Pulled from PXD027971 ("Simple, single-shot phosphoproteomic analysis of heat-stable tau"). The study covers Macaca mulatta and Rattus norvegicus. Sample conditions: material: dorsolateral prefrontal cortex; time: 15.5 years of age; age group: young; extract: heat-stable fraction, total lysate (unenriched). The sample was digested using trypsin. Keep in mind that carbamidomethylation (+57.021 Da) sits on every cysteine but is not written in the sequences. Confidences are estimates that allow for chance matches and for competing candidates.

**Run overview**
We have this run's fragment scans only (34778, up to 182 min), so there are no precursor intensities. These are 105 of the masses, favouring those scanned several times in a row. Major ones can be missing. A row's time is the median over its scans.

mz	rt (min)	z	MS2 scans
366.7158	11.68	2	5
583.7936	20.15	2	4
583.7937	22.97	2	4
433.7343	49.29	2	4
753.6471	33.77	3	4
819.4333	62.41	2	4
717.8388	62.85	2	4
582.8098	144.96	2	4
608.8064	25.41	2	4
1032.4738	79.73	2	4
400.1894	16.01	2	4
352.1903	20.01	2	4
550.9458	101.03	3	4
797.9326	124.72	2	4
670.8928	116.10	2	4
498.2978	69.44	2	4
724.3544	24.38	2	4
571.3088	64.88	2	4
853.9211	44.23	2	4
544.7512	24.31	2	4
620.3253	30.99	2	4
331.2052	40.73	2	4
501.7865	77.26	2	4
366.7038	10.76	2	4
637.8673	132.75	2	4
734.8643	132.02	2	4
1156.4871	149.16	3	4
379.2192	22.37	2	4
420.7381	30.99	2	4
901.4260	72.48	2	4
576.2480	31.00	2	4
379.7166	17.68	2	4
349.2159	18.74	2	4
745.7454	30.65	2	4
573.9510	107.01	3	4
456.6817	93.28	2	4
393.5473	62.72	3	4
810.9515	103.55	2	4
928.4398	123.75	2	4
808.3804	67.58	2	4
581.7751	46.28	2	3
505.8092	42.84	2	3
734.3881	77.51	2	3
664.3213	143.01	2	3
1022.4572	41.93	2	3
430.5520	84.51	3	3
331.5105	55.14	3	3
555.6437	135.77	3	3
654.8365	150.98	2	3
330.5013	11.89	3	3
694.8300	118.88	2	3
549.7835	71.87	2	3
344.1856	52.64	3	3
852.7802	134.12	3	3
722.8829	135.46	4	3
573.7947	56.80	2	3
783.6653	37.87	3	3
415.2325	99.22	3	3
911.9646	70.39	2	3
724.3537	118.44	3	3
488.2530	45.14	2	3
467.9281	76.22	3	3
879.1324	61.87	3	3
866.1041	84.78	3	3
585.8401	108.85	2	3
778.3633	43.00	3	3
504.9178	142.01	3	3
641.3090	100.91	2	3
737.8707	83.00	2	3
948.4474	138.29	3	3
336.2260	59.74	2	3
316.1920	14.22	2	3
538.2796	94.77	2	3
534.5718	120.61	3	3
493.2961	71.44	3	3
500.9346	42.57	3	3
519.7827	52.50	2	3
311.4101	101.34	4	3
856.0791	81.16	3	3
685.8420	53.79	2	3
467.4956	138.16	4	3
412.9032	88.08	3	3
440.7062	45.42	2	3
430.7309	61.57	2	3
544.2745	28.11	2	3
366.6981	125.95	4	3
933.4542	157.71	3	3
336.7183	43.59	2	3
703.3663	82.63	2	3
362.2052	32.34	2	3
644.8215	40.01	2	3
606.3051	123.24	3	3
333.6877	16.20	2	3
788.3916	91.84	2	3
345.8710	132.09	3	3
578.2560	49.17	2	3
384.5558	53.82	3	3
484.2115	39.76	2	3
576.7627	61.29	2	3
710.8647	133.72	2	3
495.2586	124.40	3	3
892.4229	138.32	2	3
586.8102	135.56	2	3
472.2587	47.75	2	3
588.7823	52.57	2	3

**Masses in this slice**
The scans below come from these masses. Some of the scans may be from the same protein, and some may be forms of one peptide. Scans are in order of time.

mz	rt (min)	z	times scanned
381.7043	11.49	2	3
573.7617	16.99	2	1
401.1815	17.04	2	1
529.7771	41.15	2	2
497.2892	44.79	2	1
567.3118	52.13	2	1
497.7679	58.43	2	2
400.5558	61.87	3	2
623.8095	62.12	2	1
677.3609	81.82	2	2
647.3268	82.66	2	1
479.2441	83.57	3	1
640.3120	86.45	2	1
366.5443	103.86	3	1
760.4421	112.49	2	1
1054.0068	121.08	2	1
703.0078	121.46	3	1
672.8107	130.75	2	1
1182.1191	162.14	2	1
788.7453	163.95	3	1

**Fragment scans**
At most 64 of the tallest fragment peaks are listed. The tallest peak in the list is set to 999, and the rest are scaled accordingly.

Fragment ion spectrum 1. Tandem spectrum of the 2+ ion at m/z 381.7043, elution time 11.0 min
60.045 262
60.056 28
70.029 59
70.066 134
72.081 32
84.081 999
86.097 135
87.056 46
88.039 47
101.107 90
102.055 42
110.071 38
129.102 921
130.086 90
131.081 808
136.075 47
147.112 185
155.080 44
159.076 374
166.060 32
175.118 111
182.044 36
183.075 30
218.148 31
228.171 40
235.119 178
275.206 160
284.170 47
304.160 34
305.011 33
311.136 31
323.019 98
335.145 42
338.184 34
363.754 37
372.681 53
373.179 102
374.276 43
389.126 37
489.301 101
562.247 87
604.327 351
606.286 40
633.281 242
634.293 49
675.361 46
Candidates: {"SADDVKK": "almost certain, 99%"}
Source protein: Parvalbumin (EGK_02999, A0A8J8YLY9)
Labelled peaks: 84.081: imm. K-NH3, 129.102: y1-H2O, 131.081: a2, 159.076: b2, 604.327: y5, 60.045: a1, 147.112: y1, 275.206: y2, 489.301: y4, 101.107: imm. K, 130.086: y1-NH3, 88.039: imm. D, 675.361: y6, 374.276: y3, 389.126: b4, 338.184: y6 2+, 72.081: imm. V

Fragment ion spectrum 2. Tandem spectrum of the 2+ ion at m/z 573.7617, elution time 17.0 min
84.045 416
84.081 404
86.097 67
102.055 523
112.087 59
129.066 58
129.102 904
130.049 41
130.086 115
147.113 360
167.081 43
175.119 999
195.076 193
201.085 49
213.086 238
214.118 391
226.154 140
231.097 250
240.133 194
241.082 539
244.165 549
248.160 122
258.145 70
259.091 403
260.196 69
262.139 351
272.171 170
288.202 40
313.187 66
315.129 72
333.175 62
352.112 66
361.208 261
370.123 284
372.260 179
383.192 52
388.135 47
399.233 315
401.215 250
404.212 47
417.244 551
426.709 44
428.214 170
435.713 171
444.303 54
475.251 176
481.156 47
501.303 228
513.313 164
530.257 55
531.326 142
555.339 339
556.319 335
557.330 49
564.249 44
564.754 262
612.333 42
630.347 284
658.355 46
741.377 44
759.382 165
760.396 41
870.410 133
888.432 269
Candidates: {"EEEEEEKPK": "almost certain, 99%"}
Source protein: Caldesmon 1 (CALD1, F7H4L5)
Labelled peaks: 129.102: y1-H2O, 244.165: y2, 241.082: b2-H2O, 102.055: a1, 84.045: imm. E-H2O, 84.081: imm. K-NH3, 259.091: b2, 147.113: y1, 370.123: b3-H2O, 630.347: y5, 888.432: y7, 564.754: precursor-H2O 2+, 231.097: a2, 501.303: y4, 372.260: y3, 435.713: y7-H2O 2+, 759.382: y6, 226.154: y2-H2O, 870.410: y7-H2O, 130.086: y1-NH3, 388.135: b3, 741.377: y6-H2O, 612.333: y5-H2O

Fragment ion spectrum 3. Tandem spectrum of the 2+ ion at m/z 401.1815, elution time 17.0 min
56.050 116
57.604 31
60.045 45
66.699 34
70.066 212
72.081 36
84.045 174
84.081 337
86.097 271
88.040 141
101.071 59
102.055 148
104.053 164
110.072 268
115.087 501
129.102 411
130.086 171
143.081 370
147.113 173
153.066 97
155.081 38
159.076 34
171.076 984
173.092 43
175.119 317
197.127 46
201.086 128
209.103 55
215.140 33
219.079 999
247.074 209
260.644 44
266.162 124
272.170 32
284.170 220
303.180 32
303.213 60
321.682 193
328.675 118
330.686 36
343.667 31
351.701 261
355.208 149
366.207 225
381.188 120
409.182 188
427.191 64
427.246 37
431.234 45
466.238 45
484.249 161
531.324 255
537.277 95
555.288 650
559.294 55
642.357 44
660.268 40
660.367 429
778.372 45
Candidates: {"DMAEAHK": "almost certain, 98%"}
Source protein: 26S proteasome non-ATPase regulatory subunit 9 (PSMD9, G7N617)
Labelled peaks: 219.079: a2, 555.288: y5, 129.102: y1-H2O, 84.081: imm. K-NH3, 110.072: imm. H, 284.170: y2, 247.074: b2, 409.182: internal AEAH, 84.045: imm. E-H2O, 147.113: y1, 130.086: y1-NH3, 104.053: imm. M, 484.249: y4, 355.208: y3, 102.055: imm. E, 88.040: a1, 266.162: y2-H2O, 537.277: y5-H2O, 466.238: y4-H2O, 343.667: y6 2+

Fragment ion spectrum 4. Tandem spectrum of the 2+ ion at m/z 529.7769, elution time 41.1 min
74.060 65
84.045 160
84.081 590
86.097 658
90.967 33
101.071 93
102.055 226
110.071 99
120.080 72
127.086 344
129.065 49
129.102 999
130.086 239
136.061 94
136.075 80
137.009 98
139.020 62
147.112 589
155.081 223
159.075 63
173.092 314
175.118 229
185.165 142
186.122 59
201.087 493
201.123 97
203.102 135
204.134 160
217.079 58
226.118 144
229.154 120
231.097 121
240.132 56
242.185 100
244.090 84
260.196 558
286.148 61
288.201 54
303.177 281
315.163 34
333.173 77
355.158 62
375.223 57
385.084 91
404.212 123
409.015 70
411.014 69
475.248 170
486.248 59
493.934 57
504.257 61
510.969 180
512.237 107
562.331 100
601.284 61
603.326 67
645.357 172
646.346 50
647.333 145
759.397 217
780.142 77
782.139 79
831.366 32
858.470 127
Candidates: {"AEVNGLAAQ[+0.9840]GK": "almost certain, 99%"}
Source protein: Fructose-bisphosphate aldolase (EGK_08328, A0A8J8Y737)
Labelled peaks: 129.102: y1-H2O, 86.097: imm. L/I, 84.081: imm. K-NH3, 147.112: y1, 201.087: b2, 173.092: a2, 130.086: y1-NH3, 102.055: imm. E, 759.397: y8, 645.357: y7, 475.248: y5, 84.045: imm. E-H2O, 204.134: y2, 858.470: y9, 404.212: y4, 333.173: y3, 186.122: y2-H2O, 315.163: y3-H2O

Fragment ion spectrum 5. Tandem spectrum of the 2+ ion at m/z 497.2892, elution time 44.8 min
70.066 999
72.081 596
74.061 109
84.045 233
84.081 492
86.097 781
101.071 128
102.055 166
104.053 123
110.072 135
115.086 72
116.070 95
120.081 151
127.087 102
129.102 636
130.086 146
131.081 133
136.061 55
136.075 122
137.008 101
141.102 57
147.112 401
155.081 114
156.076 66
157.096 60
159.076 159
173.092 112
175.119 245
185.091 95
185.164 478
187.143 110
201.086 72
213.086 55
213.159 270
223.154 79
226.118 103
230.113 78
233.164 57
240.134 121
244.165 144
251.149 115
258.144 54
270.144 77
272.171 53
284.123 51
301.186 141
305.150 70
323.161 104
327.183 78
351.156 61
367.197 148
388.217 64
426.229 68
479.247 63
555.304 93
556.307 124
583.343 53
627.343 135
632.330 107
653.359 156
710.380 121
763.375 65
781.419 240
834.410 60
Candidates: {"VLAGPPASPGK": "almost certain, 99%"}
Source protein: NHS like 3 (NHSL3, A0A5F7ZT85)
Labelled peaks: 70.066: imm. P, 86.097: imm. L/I, 129.102: y1-H2O, 72.081: imm. V, 84.081: imm. K-NH3, 185.164: a2, 147.112: y1, 213.159: b2, 781.419: y9, 159.076: internal AS, 653.359: y7, 130.086: y1-NH3, 301.186: y3, 131.081: internal AS-CO, 556.307: y6, 710.380: y8, 155.081: internal GP, 226.118: internal AGP, 127.087: internal GP-CO, 185.091: internal SP, 327.183: y7 2+, 270.144: y6-NH3 2+, 388.217: y4, 157.096: internal SP-CO

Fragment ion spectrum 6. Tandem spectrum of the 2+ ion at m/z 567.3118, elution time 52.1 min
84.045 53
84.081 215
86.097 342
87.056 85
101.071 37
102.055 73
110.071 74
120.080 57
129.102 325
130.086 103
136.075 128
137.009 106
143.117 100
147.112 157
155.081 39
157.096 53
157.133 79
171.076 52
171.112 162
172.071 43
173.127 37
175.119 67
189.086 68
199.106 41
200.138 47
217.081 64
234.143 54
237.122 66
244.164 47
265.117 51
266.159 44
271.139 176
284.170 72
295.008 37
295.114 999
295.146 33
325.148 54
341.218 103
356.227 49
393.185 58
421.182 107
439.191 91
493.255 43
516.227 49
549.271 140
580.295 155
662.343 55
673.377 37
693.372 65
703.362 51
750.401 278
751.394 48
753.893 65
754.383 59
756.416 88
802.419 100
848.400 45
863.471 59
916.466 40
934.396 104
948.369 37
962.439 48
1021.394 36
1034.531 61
Candidates: {"VGNLGISGTTSK": "almost certain, 99%"}
Source protein: Clathrin coat assembly protein AP180 (SNAP91, F6VKT2)
Labelled peaks: 86.097: imm. L/I, 129.102: a2, 750.401: y8, 84.081: imm. K-NH3, 271.139: b3, 147.112: y1, 580.295: y6, 130.086: y1-NH3, 87.056: imm. N, 693.372: y7, 1034.531: y11, 863.471: y9, 234.143: y2, 157.096: b2, 493.255: y5

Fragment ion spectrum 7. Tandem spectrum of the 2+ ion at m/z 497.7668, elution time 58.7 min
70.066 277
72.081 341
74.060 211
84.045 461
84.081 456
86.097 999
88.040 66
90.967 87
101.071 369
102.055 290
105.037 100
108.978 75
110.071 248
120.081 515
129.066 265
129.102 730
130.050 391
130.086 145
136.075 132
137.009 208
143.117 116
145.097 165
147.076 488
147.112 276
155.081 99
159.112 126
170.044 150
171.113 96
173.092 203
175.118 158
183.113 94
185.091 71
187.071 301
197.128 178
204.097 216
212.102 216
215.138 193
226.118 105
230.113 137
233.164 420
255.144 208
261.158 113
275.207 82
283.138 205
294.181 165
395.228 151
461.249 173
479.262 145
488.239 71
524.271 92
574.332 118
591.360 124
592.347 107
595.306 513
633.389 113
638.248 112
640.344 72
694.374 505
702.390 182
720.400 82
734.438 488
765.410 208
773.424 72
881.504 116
Candidates: {"GATAVAETFK": "highly likely, 90%"}
Source protein: Thymocyte selection associated (THEMIS, F7FZ66)
Labelled peaks: 129.102: y1-H2O, 120.081: imm. F, 595.306: y5, 694.374: y6, 84.045: imm. E-H2O, 84.081: imm. K-NH3, 101.071: a2, 72.081: imm. V, 102.055: imm. E, 147.112: y1, 129.066: b2, 212.102: b3-H2O, 74.060: imm. T, 765.410: y7, 283.138: b4-H2O, 294.181: y2, 395.228: y3, 130.086: y1-NH3, 230.113: b3, 524.271: y4

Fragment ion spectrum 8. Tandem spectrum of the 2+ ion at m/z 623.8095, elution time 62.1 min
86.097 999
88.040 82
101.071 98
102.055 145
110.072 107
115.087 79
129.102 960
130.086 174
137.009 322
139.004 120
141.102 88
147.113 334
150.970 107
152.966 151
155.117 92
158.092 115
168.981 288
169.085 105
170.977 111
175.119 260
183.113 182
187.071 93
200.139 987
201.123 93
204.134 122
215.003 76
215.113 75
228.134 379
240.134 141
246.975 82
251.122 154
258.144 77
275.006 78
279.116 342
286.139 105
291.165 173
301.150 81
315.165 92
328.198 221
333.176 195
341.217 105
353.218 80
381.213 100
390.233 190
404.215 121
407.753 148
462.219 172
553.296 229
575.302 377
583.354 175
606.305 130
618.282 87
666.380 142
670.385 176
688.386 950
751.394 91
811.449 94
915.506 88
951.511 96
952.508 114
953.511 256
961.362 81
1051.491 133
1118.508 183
Candidates: {"KGDLQ[+0.9840]WNAGEK": "about even, 40%", "KGDLQWN[+0.9840]AGEK": "less likely, 30%"}
These differ only in where the modification sits.
Source protein: Clathrin coat assembly protein AP180 (SNAP91, F6VKT2), if the peptide is right
Labelled peaks, taking the likeliest candidate: 86.097: imm. L/I, 129.102: y1-H2O, 147.113: y1, 333.176: y3, 1118.508: y10, 130.086: y1-NH3, 251.122: y5-NH3 2+, 102.055: imm. E, 404.215: y4, 315.165: y3-H2O, 88.040: imm. D, 301.150: b3, 258.144: y2-H2O

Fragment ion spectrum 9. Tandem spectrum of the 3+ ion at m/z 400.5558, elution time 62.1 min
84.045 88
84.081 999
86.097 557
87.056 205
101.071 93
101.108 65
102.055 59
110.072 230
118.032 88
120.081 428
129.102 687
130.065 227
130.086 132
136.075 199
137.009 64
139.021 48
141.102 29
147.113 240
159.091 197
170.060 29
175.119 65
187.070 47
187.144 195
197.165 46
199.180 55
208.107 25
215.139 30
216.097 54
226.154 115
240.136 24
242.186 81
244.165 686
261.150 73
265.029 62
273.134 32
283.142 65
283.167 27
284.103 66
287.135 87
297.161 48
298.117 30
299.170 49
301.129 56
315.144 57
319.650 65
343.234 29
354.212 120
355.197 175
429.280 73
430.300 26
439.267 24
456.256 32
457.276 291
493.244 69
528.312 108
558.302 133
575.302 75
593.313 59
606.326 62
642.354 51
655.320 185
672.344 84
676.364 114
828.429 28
Candidates: {"KLTGGANWQPK": "almost certain, 99%"}
Source protein: Clathrin coat assembly protein AP180 (SNAP91, F6VKT2)
Labelled peaks: 84.081: imm. K-NH3, 129.102: y1-H2O, 244.165: y2, 86.097: imm. L/I, 457.276: b5, 147.113: y1, 87.056: imm. N, 159.091: imm. W, 655.320: y5-NH3, 355.197: y3-NH3, 558.302: y4, 130.086: y1-NH3, 354.212: y3-H2O, 226.154: y2-H2O, 528.312: b6, 101.071: imm. Q, 84.045: imm. Q-NH3, 287.135: internal TGGA, 672.344: y5, 242.186: b2, 429.280: a5, 101.108: a1, 216.097: internal TGG, 642.354: b7, 343.234: b3, 828.429: b8, 439.267: b5-H2O

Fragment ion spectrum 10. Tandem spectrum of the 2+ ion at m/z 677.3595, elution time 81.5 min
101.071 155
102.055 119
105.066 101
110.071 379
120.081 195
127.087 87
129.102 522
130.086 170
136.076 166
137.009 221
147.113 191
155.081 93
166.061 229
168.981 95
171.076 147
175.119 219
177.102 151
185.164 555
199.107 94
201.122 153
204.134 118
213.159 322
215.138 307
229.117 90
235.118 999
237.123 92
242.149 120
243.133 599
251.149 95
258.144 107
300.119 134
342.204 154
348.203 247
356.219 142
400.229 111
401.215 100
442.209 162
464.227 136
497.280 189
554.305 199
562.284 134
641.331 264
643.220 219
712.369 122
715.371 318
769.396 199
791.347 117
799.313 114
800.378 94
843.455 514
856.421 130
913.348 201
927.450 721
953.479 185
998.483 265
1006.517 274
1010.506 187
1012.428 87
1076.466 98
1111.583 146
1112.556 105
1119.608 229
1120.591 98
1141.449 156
Candidates: {"PHLYPALSAEQK": "highly likely, 90%"}
Source protein: Fructose-bisphosphate aldolase (EGK_08328, A0A8J8Y737)
Labelled peaks: 235.118: b2, 129.102: y1-H2O, 843.455: y8, 110.071: imm. H, 1006.517: y9, 348.203: b3, 1119.608: y10, 147.113: y1, 130.086: y1-NH3, 136.076: imm. Y, 101.071: imm. Q, 562.284: y5, 102.055: imm. E, 258.144: y2-NH3

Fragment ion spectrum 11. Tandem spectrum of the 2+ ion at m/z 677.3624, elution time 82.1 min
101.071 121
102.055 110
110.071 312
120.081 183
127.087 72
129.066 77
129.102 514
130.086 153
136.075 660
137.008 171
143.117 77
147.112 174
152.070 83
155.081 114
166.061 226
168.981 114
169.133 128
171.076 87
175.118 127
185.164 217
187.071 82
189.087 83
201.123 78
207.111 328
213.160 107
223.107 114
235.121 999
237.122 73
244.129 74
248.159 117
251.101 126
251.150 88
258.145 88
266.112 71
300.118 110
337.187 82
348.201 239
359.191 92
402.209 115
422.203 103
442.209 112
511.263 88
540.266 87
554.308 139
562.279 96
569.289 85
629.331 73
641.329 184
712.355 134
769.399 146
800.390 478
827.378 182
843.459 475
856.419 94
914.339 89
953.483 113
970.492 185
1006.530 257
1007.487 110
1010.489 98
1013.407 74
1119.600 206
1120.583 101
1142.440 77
Same precursor as scan 10. Shared peaks include that scan's b2, b3, y1, y5, y8, y9 and y10.
Candidates: {"PHLYPALSAEQK": "highly likely, 90%"}
Source protein: Fructose-bisphosphate aldolase (EGK_08328, A0A8J8Y737)
Labelled peaks: 235.121: b2, 136.075: imm. Y, 129.102: y1-H2O, 843.459: y8, 110.071: imm. H, 1006.530: y9, 348.201: b3, 1119.600: y10, 147.112: y1, 130.086: y1-NH3, 101.071: imm. Q, 102.055: imm. E, 562.279: y5, 511.263: b4, 258.145: y2-NH3, 569.289: internal PALSAE

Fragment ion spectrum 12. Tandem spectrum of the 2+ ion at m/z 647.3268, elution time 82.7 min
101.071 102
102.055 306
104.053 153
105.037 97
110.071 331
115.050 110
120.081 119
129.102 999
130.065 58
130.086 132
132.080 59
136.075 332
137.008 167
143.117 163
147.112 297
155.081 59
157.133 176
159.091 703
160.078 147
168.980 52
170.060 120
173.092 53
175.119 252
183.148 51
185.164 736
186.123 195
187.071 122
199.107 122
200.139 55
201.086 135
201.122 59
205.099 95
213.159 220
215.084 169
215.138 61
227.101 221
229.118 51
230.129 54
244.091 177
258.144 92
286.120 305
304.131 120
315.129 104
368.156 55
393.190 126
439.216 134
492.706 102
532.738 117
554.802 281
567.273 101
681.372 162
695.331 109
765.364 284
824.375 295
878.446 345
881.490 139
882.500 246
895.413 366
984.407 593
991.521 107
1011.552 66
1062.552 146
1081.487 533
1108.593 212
Candidates: {"VIWAEQQYEK": "almost certain, 99%"}
Source protein: Neuroendocrine convertase 1 (EGK_16709, G7MVG7)
Labelled peaks: 129.102: y1-H2O, 185.164: a2, 159.091: imm. W, 1081.487: y8, 895.413: y7, 136.075: imm. Y, 102.055: imm. E, 147.112: y1, 824.375: y6, 213.159: b2, 439.216: y3, 130.086: y1-NH3, 532.738: y8-NH3 2+, 695.331: y5, 101.071: imm. Q, 567.273: y4, 258.144: y2-H2O

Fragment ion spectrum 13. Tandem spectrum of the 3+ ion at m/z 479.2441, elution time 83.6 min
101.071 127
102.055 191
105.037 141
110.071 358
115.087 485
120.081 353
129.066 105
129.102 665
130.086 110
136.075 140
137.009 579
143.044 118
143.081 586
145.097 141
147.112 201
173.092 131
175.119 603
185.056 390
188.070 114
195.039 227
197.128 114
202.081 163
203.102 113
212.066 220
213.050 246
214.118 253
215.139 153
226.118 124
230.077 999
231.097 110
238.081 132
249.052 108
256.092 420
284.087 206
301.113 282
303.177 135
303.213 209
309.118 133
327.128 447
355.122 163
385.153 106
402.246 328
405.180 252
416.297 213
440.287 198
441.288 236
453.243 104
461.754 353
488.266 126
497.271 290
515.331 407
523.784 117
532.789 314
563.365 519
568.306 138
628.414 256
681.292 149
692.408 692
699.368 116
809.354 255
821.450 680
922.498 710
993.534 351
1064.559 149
Candidates: {"DNAAAATEEFIKR": "almost certain, 99%"}
Source protein: Fructose-bisphosphate aldolase (EGK_08328, A0A8J8Y737)
Labelled peaks: 230.077: b2, 922.498: y7, 692.408: y5, 821.450: y6, 175.119: y1, 143.081: internal AA, 563.365: y4, 115.087: internal AA-CO, 461.754: y7 2+, 120.081: imm. F, 993.534: y8, 532.789: y9 2+, 497.271: y8 2+, 301.113: b3, 214.118: internal AAA, 213.050: b2-NH3, 212.066: b2-H2O, 416.297: y3, 303.213: y2, 284.087: b3-NH3, 102.055: imm. E, 355.122: b4-NH3, 202.081: a2, 145.097: internal AT-CO, 568.306: y10 2+, 173.092: internal AT, 488.266: y8-H2O 2+, 523.784: y9-H2O 2+, 203.102: internal TE-CO, 231.097: internal TE, 453.243: y7-NH3 2+

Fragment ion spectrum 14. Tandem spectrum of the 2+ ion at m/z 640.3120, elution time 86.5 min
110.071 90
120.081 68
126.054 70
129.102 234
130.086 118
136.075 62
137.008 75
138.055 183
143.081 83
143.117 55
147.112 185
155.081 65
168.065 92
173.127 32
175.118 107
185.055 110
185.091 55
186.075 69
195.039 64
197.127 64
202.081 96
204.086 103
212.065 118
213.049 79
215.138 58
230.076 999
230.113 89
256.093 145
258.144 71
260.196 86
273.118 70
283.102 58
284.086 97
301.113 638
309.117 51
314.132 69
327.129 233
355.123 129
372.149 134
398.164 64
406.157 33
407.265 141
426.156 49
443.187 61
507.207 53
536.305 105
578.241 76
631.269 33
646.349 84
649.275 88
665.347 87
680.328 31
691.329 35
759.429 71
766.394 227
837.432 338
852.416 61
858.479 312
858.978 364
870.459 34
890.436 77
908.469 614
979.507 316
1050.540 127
Compared with scan 13, the neutral mass is about 156.10 Da lighter. Shared peaks include scan 13's b2 and b3. Moved by the same mass: scan 13's y2 to 147.112 (y1 here), y3 to 260.196 (y2 here), y4 to 407.265 (y3 here), y5 to 536.305 (y4 here), y6 to 665.347 (y5 here).
Candidates: {"DNAAAATEEFIK": "almost certain, 99%"}
Source protein: Fructose-bisphosphate aldolase (EGK_08328, A0A8J8Y737)
Labelled peaks: 230.076: b2, 301.113: b3, 908.469: y8, 837.432: y7, 979.507: y9, 129.102: y1-H2O, 766.394: y6, 147.112: y1, 407.265: y3, 372.149: b4, 355.123: b4-NH3, 1050.540: y10, 212.065: b2-H2O, 130.086: y1-NH3, 536.305: y4, 284.086: b3-NH3, 202.081: a2, 665.347: y5, 260.196: y2, 143.081: internal AA, 213.049: b2-NH3, 273.118: a3, 120.081: imm. F, 443.187: b5, 283.102: b3-H2O, 507.207: internal TEEF, 426.156: b5-NH3, 406.157: internal EEF

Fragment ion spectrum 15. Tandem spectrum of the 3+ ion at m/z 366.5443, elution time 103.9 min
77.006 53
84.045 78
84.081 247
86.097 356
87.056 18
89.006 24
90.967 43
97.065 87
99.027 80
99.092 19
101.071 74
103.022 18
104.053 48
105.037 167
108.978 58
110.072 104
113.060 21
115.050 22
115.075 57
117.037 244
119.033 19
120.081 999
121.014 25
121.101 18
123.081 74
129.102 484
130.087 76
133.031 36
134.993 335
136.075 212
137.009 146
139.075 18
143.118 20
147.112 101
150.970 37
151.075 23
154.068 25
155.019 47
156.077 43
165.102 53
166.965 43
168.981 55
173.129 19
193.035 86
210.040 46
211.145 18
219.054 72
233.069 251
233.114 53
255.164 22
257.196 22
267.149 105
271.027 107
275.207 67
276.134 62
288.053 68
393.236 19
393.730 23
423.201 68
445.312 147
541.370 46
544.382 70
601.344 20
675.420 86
Candidates: {"FFQMVGLKK": "almost certain, 99%"}
Source protein: Parvalbumin (EGK_02999, A0A8J8YLY9)
Labelled peaks: 120.081: imm. F, 129.102: y1-H2O, 86.097: imm. L/I, 84.081: imm. K-NH3, 445.312: y4, 267.149: a2, 147.112: y1, 675.420: y6, 84.045: imm. Q-NH3, 130.087: y1-NH3, 101.071: imm. Q, 544.382: y5, 423.201: b3, 275.207: y2, 104.053: imm. M, 393.730: y7-NH3 2+, 257.196: y2-H2O

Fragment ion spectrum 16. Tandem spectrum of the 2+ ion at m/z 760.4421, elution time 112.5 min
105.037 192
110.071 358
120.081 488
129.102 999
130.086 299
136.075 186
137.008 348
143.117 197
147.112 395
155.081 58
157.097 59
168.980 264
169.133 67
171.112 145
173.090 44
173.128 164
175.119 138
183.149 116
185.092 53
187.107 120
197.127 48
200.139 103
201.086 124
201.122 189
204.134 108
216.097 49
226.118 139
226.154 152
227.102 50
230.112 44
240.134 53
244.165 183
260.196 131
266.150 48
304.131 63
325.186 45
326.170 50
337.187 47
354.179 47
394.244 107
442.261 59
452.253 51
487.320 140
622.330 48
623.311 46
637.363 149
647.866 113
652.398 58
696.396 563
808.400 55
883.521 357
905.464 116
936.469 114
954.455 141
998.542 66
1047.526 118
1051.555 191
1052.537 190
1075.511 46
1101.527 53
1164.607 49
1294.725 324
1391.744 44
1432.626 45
Candidates: {"KPPAKDPLADLNIK": "almost certain, 99%"}
Source protein: Clathrin coat assembly protein AP180 (SNAP91, F6VKT2)
Labelled peaks: 129.102: y1-H2O, 696.396: y13 2+, 147.112: y1, 883.521: y8, 1294.725: y12, 130.086: y1-NH3, 226.154: b2, 637.363: b6, 487.320: y4, 260.196: y2, 647.866: y12 2+, 394.244: b4, 998.542: y9, 442.261: y8 2+, 326.170: internal DPL, 266.150: internal PPA, 622.330: b12-NH3 2+

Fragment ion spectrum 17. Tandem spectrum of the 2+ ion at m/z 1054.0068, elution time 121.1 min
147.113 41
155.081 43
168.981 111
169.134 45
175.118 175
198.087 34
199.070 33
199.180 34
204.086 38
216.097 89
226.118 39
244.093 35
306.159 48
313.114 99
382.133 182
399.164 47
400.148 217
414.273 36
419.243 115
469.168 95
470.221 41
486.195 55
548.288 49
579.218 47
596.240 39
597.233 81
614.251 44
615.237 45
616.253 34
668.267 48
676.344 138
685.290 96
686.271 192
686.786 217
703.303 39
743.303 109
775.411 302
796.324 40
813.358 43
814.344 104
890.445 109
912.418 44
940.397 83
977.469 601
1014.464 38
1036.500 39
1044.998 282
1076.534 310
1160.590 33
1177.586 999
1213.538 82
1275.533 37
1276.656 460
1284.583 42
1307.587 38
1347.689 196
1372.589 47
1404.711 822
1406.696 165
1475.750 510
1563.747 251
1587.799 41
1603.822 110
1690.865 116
Candidates: {"QSGGSSQAGAVTVSDVQELMR": "almost certain, 99%"}
Source protein: 26S proteasome non-ATPase regulatory subunit 9 (PSMD9, G7N617)
Labelled peaks: 1177.586: y10, 1404.711: y13, 977.469: y8, 1475.750: y14, 1276.656: y11, 1076.534: y9, 775.411: y6, 1044.998: precursor-H2O 2+, 400.148: b5-NH3, 1347.689: y12, 686.271: b8-NH3, 175.118: y1, 676.344: y5, 419.243: y3, 1603.822: y15, 890.445: y7, 313.114: b4-NH3, 685.290: b8-H2O, 216.097: b2, 486.195: b6-H2O, 548.288: y4, 306.159: y2, 399.164: b5-H2O, 615.237: b7-NH3, 912.418: b11-H2O, 614.251: b7-H2O, 703.303: b8, 198.087: b2-H2O, 199.070: b2-NH3

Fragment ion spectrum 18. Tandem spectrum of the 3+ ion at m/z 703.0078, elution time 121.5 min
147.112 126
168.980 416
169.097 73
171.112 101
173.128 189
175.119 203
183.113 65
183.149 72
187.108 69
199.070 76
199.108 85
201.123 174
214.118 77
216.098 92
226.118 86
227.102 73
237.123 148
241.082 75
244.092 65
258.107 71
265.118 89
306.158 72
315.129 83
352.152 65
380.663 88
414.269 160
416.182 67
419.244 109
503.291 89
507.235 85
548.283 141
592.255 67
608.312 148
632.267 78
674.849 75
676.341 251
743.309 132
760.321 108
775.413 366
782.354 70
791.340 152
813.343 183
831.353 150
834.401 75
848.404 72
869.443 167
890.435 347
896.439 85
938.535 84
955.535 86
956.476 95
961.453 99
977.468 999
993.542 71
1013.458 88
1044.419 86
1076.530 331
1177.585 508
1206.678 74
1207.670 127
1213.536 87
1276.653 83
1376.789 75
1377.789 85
Same neutral mass as scan 17, in a different charge state and at about the same time. Recurring here: that scan's y4, y5, y6, y7, y8, y9, y10 and y11.
Candidates: {"QSGGSSQAGAVTVSDVQELMR": "almost certain, 99%"}
Source protein: 26S proteasome non-ATPase regulatory subunit 9 (PSMD9, G7N617)
Labelled peaks: 977.468: y8, 1177.585: y10, 775.413: y6, 890.435: y7, 1076.530: y9, 676.341: y5, 175.119: y1, 173.128: internal VT-CO, 813.343: b10-H2O, 201.123: internal VT, 831.353: b10, 548.283: y4, 419.244: y3, 760.321: b9, 171.112: internal AV, 216.098: b2, 1013.458: b12-H2O, 1276.653: y11, 632.267: b7, 199.070: b2-NH3, 169.097: internal VS-H2O, 306.158: y2, 258.107: internal QE, 187.108: internal VS, 183.113: internal VT-H2O

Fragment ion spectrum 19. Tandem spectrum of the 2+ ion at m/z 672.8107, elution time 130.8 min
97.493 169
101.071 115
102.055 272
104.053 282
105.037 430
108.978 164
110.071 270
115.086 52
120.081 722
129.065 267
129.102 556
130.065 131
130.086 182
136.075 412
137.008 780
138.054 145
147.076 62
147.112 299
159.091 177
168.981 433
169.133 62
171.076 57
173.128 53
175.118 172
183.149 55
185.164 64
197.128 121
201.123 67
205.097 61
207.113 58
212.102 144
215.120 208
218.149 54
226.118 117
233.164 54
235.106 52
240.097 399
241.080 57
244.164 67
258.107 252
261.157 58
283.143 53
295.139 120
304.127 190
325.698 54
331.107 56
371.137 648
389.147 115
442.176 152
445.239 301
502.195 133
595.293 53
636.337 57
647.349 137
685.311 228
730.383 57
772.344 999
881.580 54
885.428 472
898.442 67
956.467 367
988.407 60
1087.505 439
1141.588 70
Candidates: none found

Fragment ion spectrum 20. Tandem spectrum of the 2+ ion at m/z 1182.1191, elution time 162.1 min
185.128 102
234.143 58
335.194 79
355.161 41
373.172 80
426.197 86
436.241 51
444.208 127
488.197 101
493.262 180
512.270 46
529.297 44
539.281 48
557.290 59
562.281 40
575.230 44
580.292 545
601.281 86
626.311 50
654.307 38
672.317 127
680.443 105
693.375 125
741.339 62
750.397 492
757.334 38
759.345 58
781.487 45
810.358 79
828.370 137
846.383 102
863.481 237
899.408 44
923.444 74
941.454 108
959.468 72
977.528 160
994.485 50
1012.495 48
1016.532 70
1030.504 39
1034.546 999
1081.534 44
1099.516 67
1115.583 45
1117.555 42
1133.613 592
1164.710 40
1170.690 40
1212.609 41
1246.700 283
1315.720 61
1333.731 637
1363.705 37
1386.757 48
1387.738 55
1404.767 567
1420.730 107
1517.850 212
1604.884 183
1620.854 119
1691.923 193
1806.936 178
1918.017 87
Compared with scan 6, the neutral mass is about 1229.61 Da heavier. Recurring here: that scan's y2, y5, y6, y7, y8, y9 and y11.
Candidates: {"ALGSDLDSSLASLVGNLGISGTTSK": "almost certain, 99%"}
Source protein: Clathrin coat assembly protein AP180 (SNAP91, F6VKT2)
Labelled peaks: 1034.546: y11, 1333.731: y14, 1133.613: y12, 1404.767: y15, 580.292: y6, 750.397: y8, 1246.700: y13, 863.481: y9, 1517.850: y16, 1691.923: y18, 1604.884: y17, 493.262: y5, 1806.936: y19, 977.528: y10, 828.370: b9-H2O, 672.317: b7, 444.208: b5, 693.375: y7, 941.454: b10-H2O, 185.128: b2, 846.383: b9, 426.197: b5-H2O, 373.172: internal LGSD, 335.194: y3, 959.468: b10, 1016.532: y11-H2O, 1099.516: b12-H2O, 741.339: b8-H2O, 1315.720: y14-H2O, 557.290: b6, 234.143: y2, 759.345: b8, 1387.738: y15-NH3, 436.241: y4, 1012.495: b11-H2O, 1386.757: y15-H2O, 539.281: b6-H2O, 529.297: a6, 1081.534: y23-NH3 2+, 1212.609: b13-H2O, 562.281: y6-H2O, 1030.504: b11, 654.307: b7-H2O

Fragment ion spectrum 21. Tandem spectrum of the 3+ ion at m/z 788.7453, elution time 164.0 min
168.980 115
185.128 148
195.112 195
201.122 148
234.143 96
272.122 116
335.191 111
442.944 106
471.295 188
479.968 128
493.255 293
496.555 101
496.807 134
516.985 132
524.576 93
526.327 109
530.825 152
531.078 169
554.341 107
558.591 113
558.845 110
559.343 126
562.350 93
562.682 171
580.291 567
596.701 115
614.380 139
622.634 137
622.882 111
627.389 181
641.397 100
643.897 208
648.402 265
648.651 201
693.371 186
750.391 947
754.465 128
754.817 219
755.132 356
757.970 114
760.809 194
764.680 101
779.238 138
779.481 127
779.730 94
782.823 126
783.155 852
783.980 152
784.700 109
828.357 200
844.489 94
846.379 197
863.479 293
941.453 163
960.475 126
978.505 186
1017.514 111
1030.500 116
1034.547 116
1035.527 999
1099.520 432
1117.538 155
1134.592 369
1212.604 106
Compared with scan 20, the neutral mass is about 0.99 Da heavier. Recurring here: scan 20's b11, y2, y3, y5, y6, y7, y8 and y9. Shifted by that mass: that scan's y10 to 978.505, y11 to 1035.527, y12 to 1134.592.
Candidates: {"ALGSDLDSSLASLVGN[+0.9840]LGISGTTSK": "almost certain, 99%"}
Source protein: Clathrin coat assembly protein AP180 (SNAP91, F6VKT2)
Labelled peaks: 1035.527: y11, 750.391: y8, 580.291: y6, 1099.520: b12-H2O, 1134.592: y12, 863.479: y9, 493.255: y5, 846.379: b9, 693.371: y7, 978.505: y10, 941.453: b10-H2O, 1117.538: b12, 201.122: internal SL, 185.128: b2, 272.122: internal VGN[+0.9840], 1030.500: b11, 335.191: y3, 1017.514: y11-H2O, 1212.604: b13-H2O, 234.143: y2

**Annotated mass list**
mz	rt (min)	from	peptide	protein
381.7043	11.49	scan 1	SADDVKK	Parvalbumin (A0A8J8YLY9)
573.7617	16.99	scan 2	EEEEEEKPK	CALD1
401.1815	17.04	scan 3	DMAEAHK	PSMD9
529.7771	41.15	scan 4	AEVNGLAAQ[+0.9840]GK	Fructose-bisphosphate aldolase (A0A8J8Y737)
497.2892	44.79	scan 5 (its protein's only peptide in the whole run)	VLAGPPASPGK	NHSL3 (rests on one peptide)
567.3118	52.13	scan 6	VGNLGISGTTSK	SNAP91
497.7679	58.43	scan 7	GATAVAETFK	THEMIS
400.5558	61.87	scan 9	KLTGGANWQPK	SNAP91
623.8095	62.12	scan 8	KGDLQ[+0.9840]WNAGEK (only a guess)	SNAP91, if the peptide is right
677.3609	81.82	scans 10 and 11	PHLYPALSAEQK	Fructose-bisphosphate aldolase (A0A8J8Y737)
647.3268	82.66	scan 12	VIWAEQQYEK	Neuroendocrine convertase 1 (G7MVG7)
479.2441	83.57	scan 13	DNAAAATEEFIKR	Fructose-bisphosphate aldolase (A0A8J8Y737)
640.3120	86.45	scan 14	DNAAAATEEFIK	Fructose-bisphosphate aldolase (A0A8J8Y737)
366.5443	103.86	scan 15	FFQMVGLKK	Parvalbumin (A0A8J8YLY9)
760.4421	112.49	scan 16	KPPAKDPLADLNIK	SNAP91
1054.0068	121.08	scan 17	QSGGSSQAGAVTVSDVQELMR	PSMD9
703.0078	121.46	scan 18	QSGGSSQAGAVTVSDVQELMR	PSMD9
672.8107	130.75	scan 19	unassigned	-
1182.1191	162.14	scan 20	ALGSDLDSSLASLVGNLGISGTTSK	SNAP91
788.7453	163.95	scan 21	ALGSDLDSSLASLVGN[+0.9840]LGISGTTSK	SNAP91

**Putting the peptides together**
- Scans 1 and 15: 2 peptides of Parvalbumin (EGK_02999, A0A8J8YLY9). These scans cover residues 30-38 and 40-46 of its 110 residues.
- Scans 3, 17 and 18: 2 peptides of 26S proteasome non-ATPase regulatory subunit 9 (PSMD9, G7N617). These scans cover residues 8-28 and 111-117 of its 223 residues.
- Scans 4, 10, 11, 13 and 14: 4 peptides of Fructose-bisphosphate aldolase (EGK_08328, A0A8J8Y737). These scans cover residues 2-13 and 319-342 of its 364 residues.
- Scans 6, 9, 16, 20 and 21: 4 peptides of Clathrin coat assembly protein AP180 (SNAP91, F6VKT2). These scans cover residues 752-776, 788-798 and 891-904 of its 907 residues. Scan 8 may belong here too.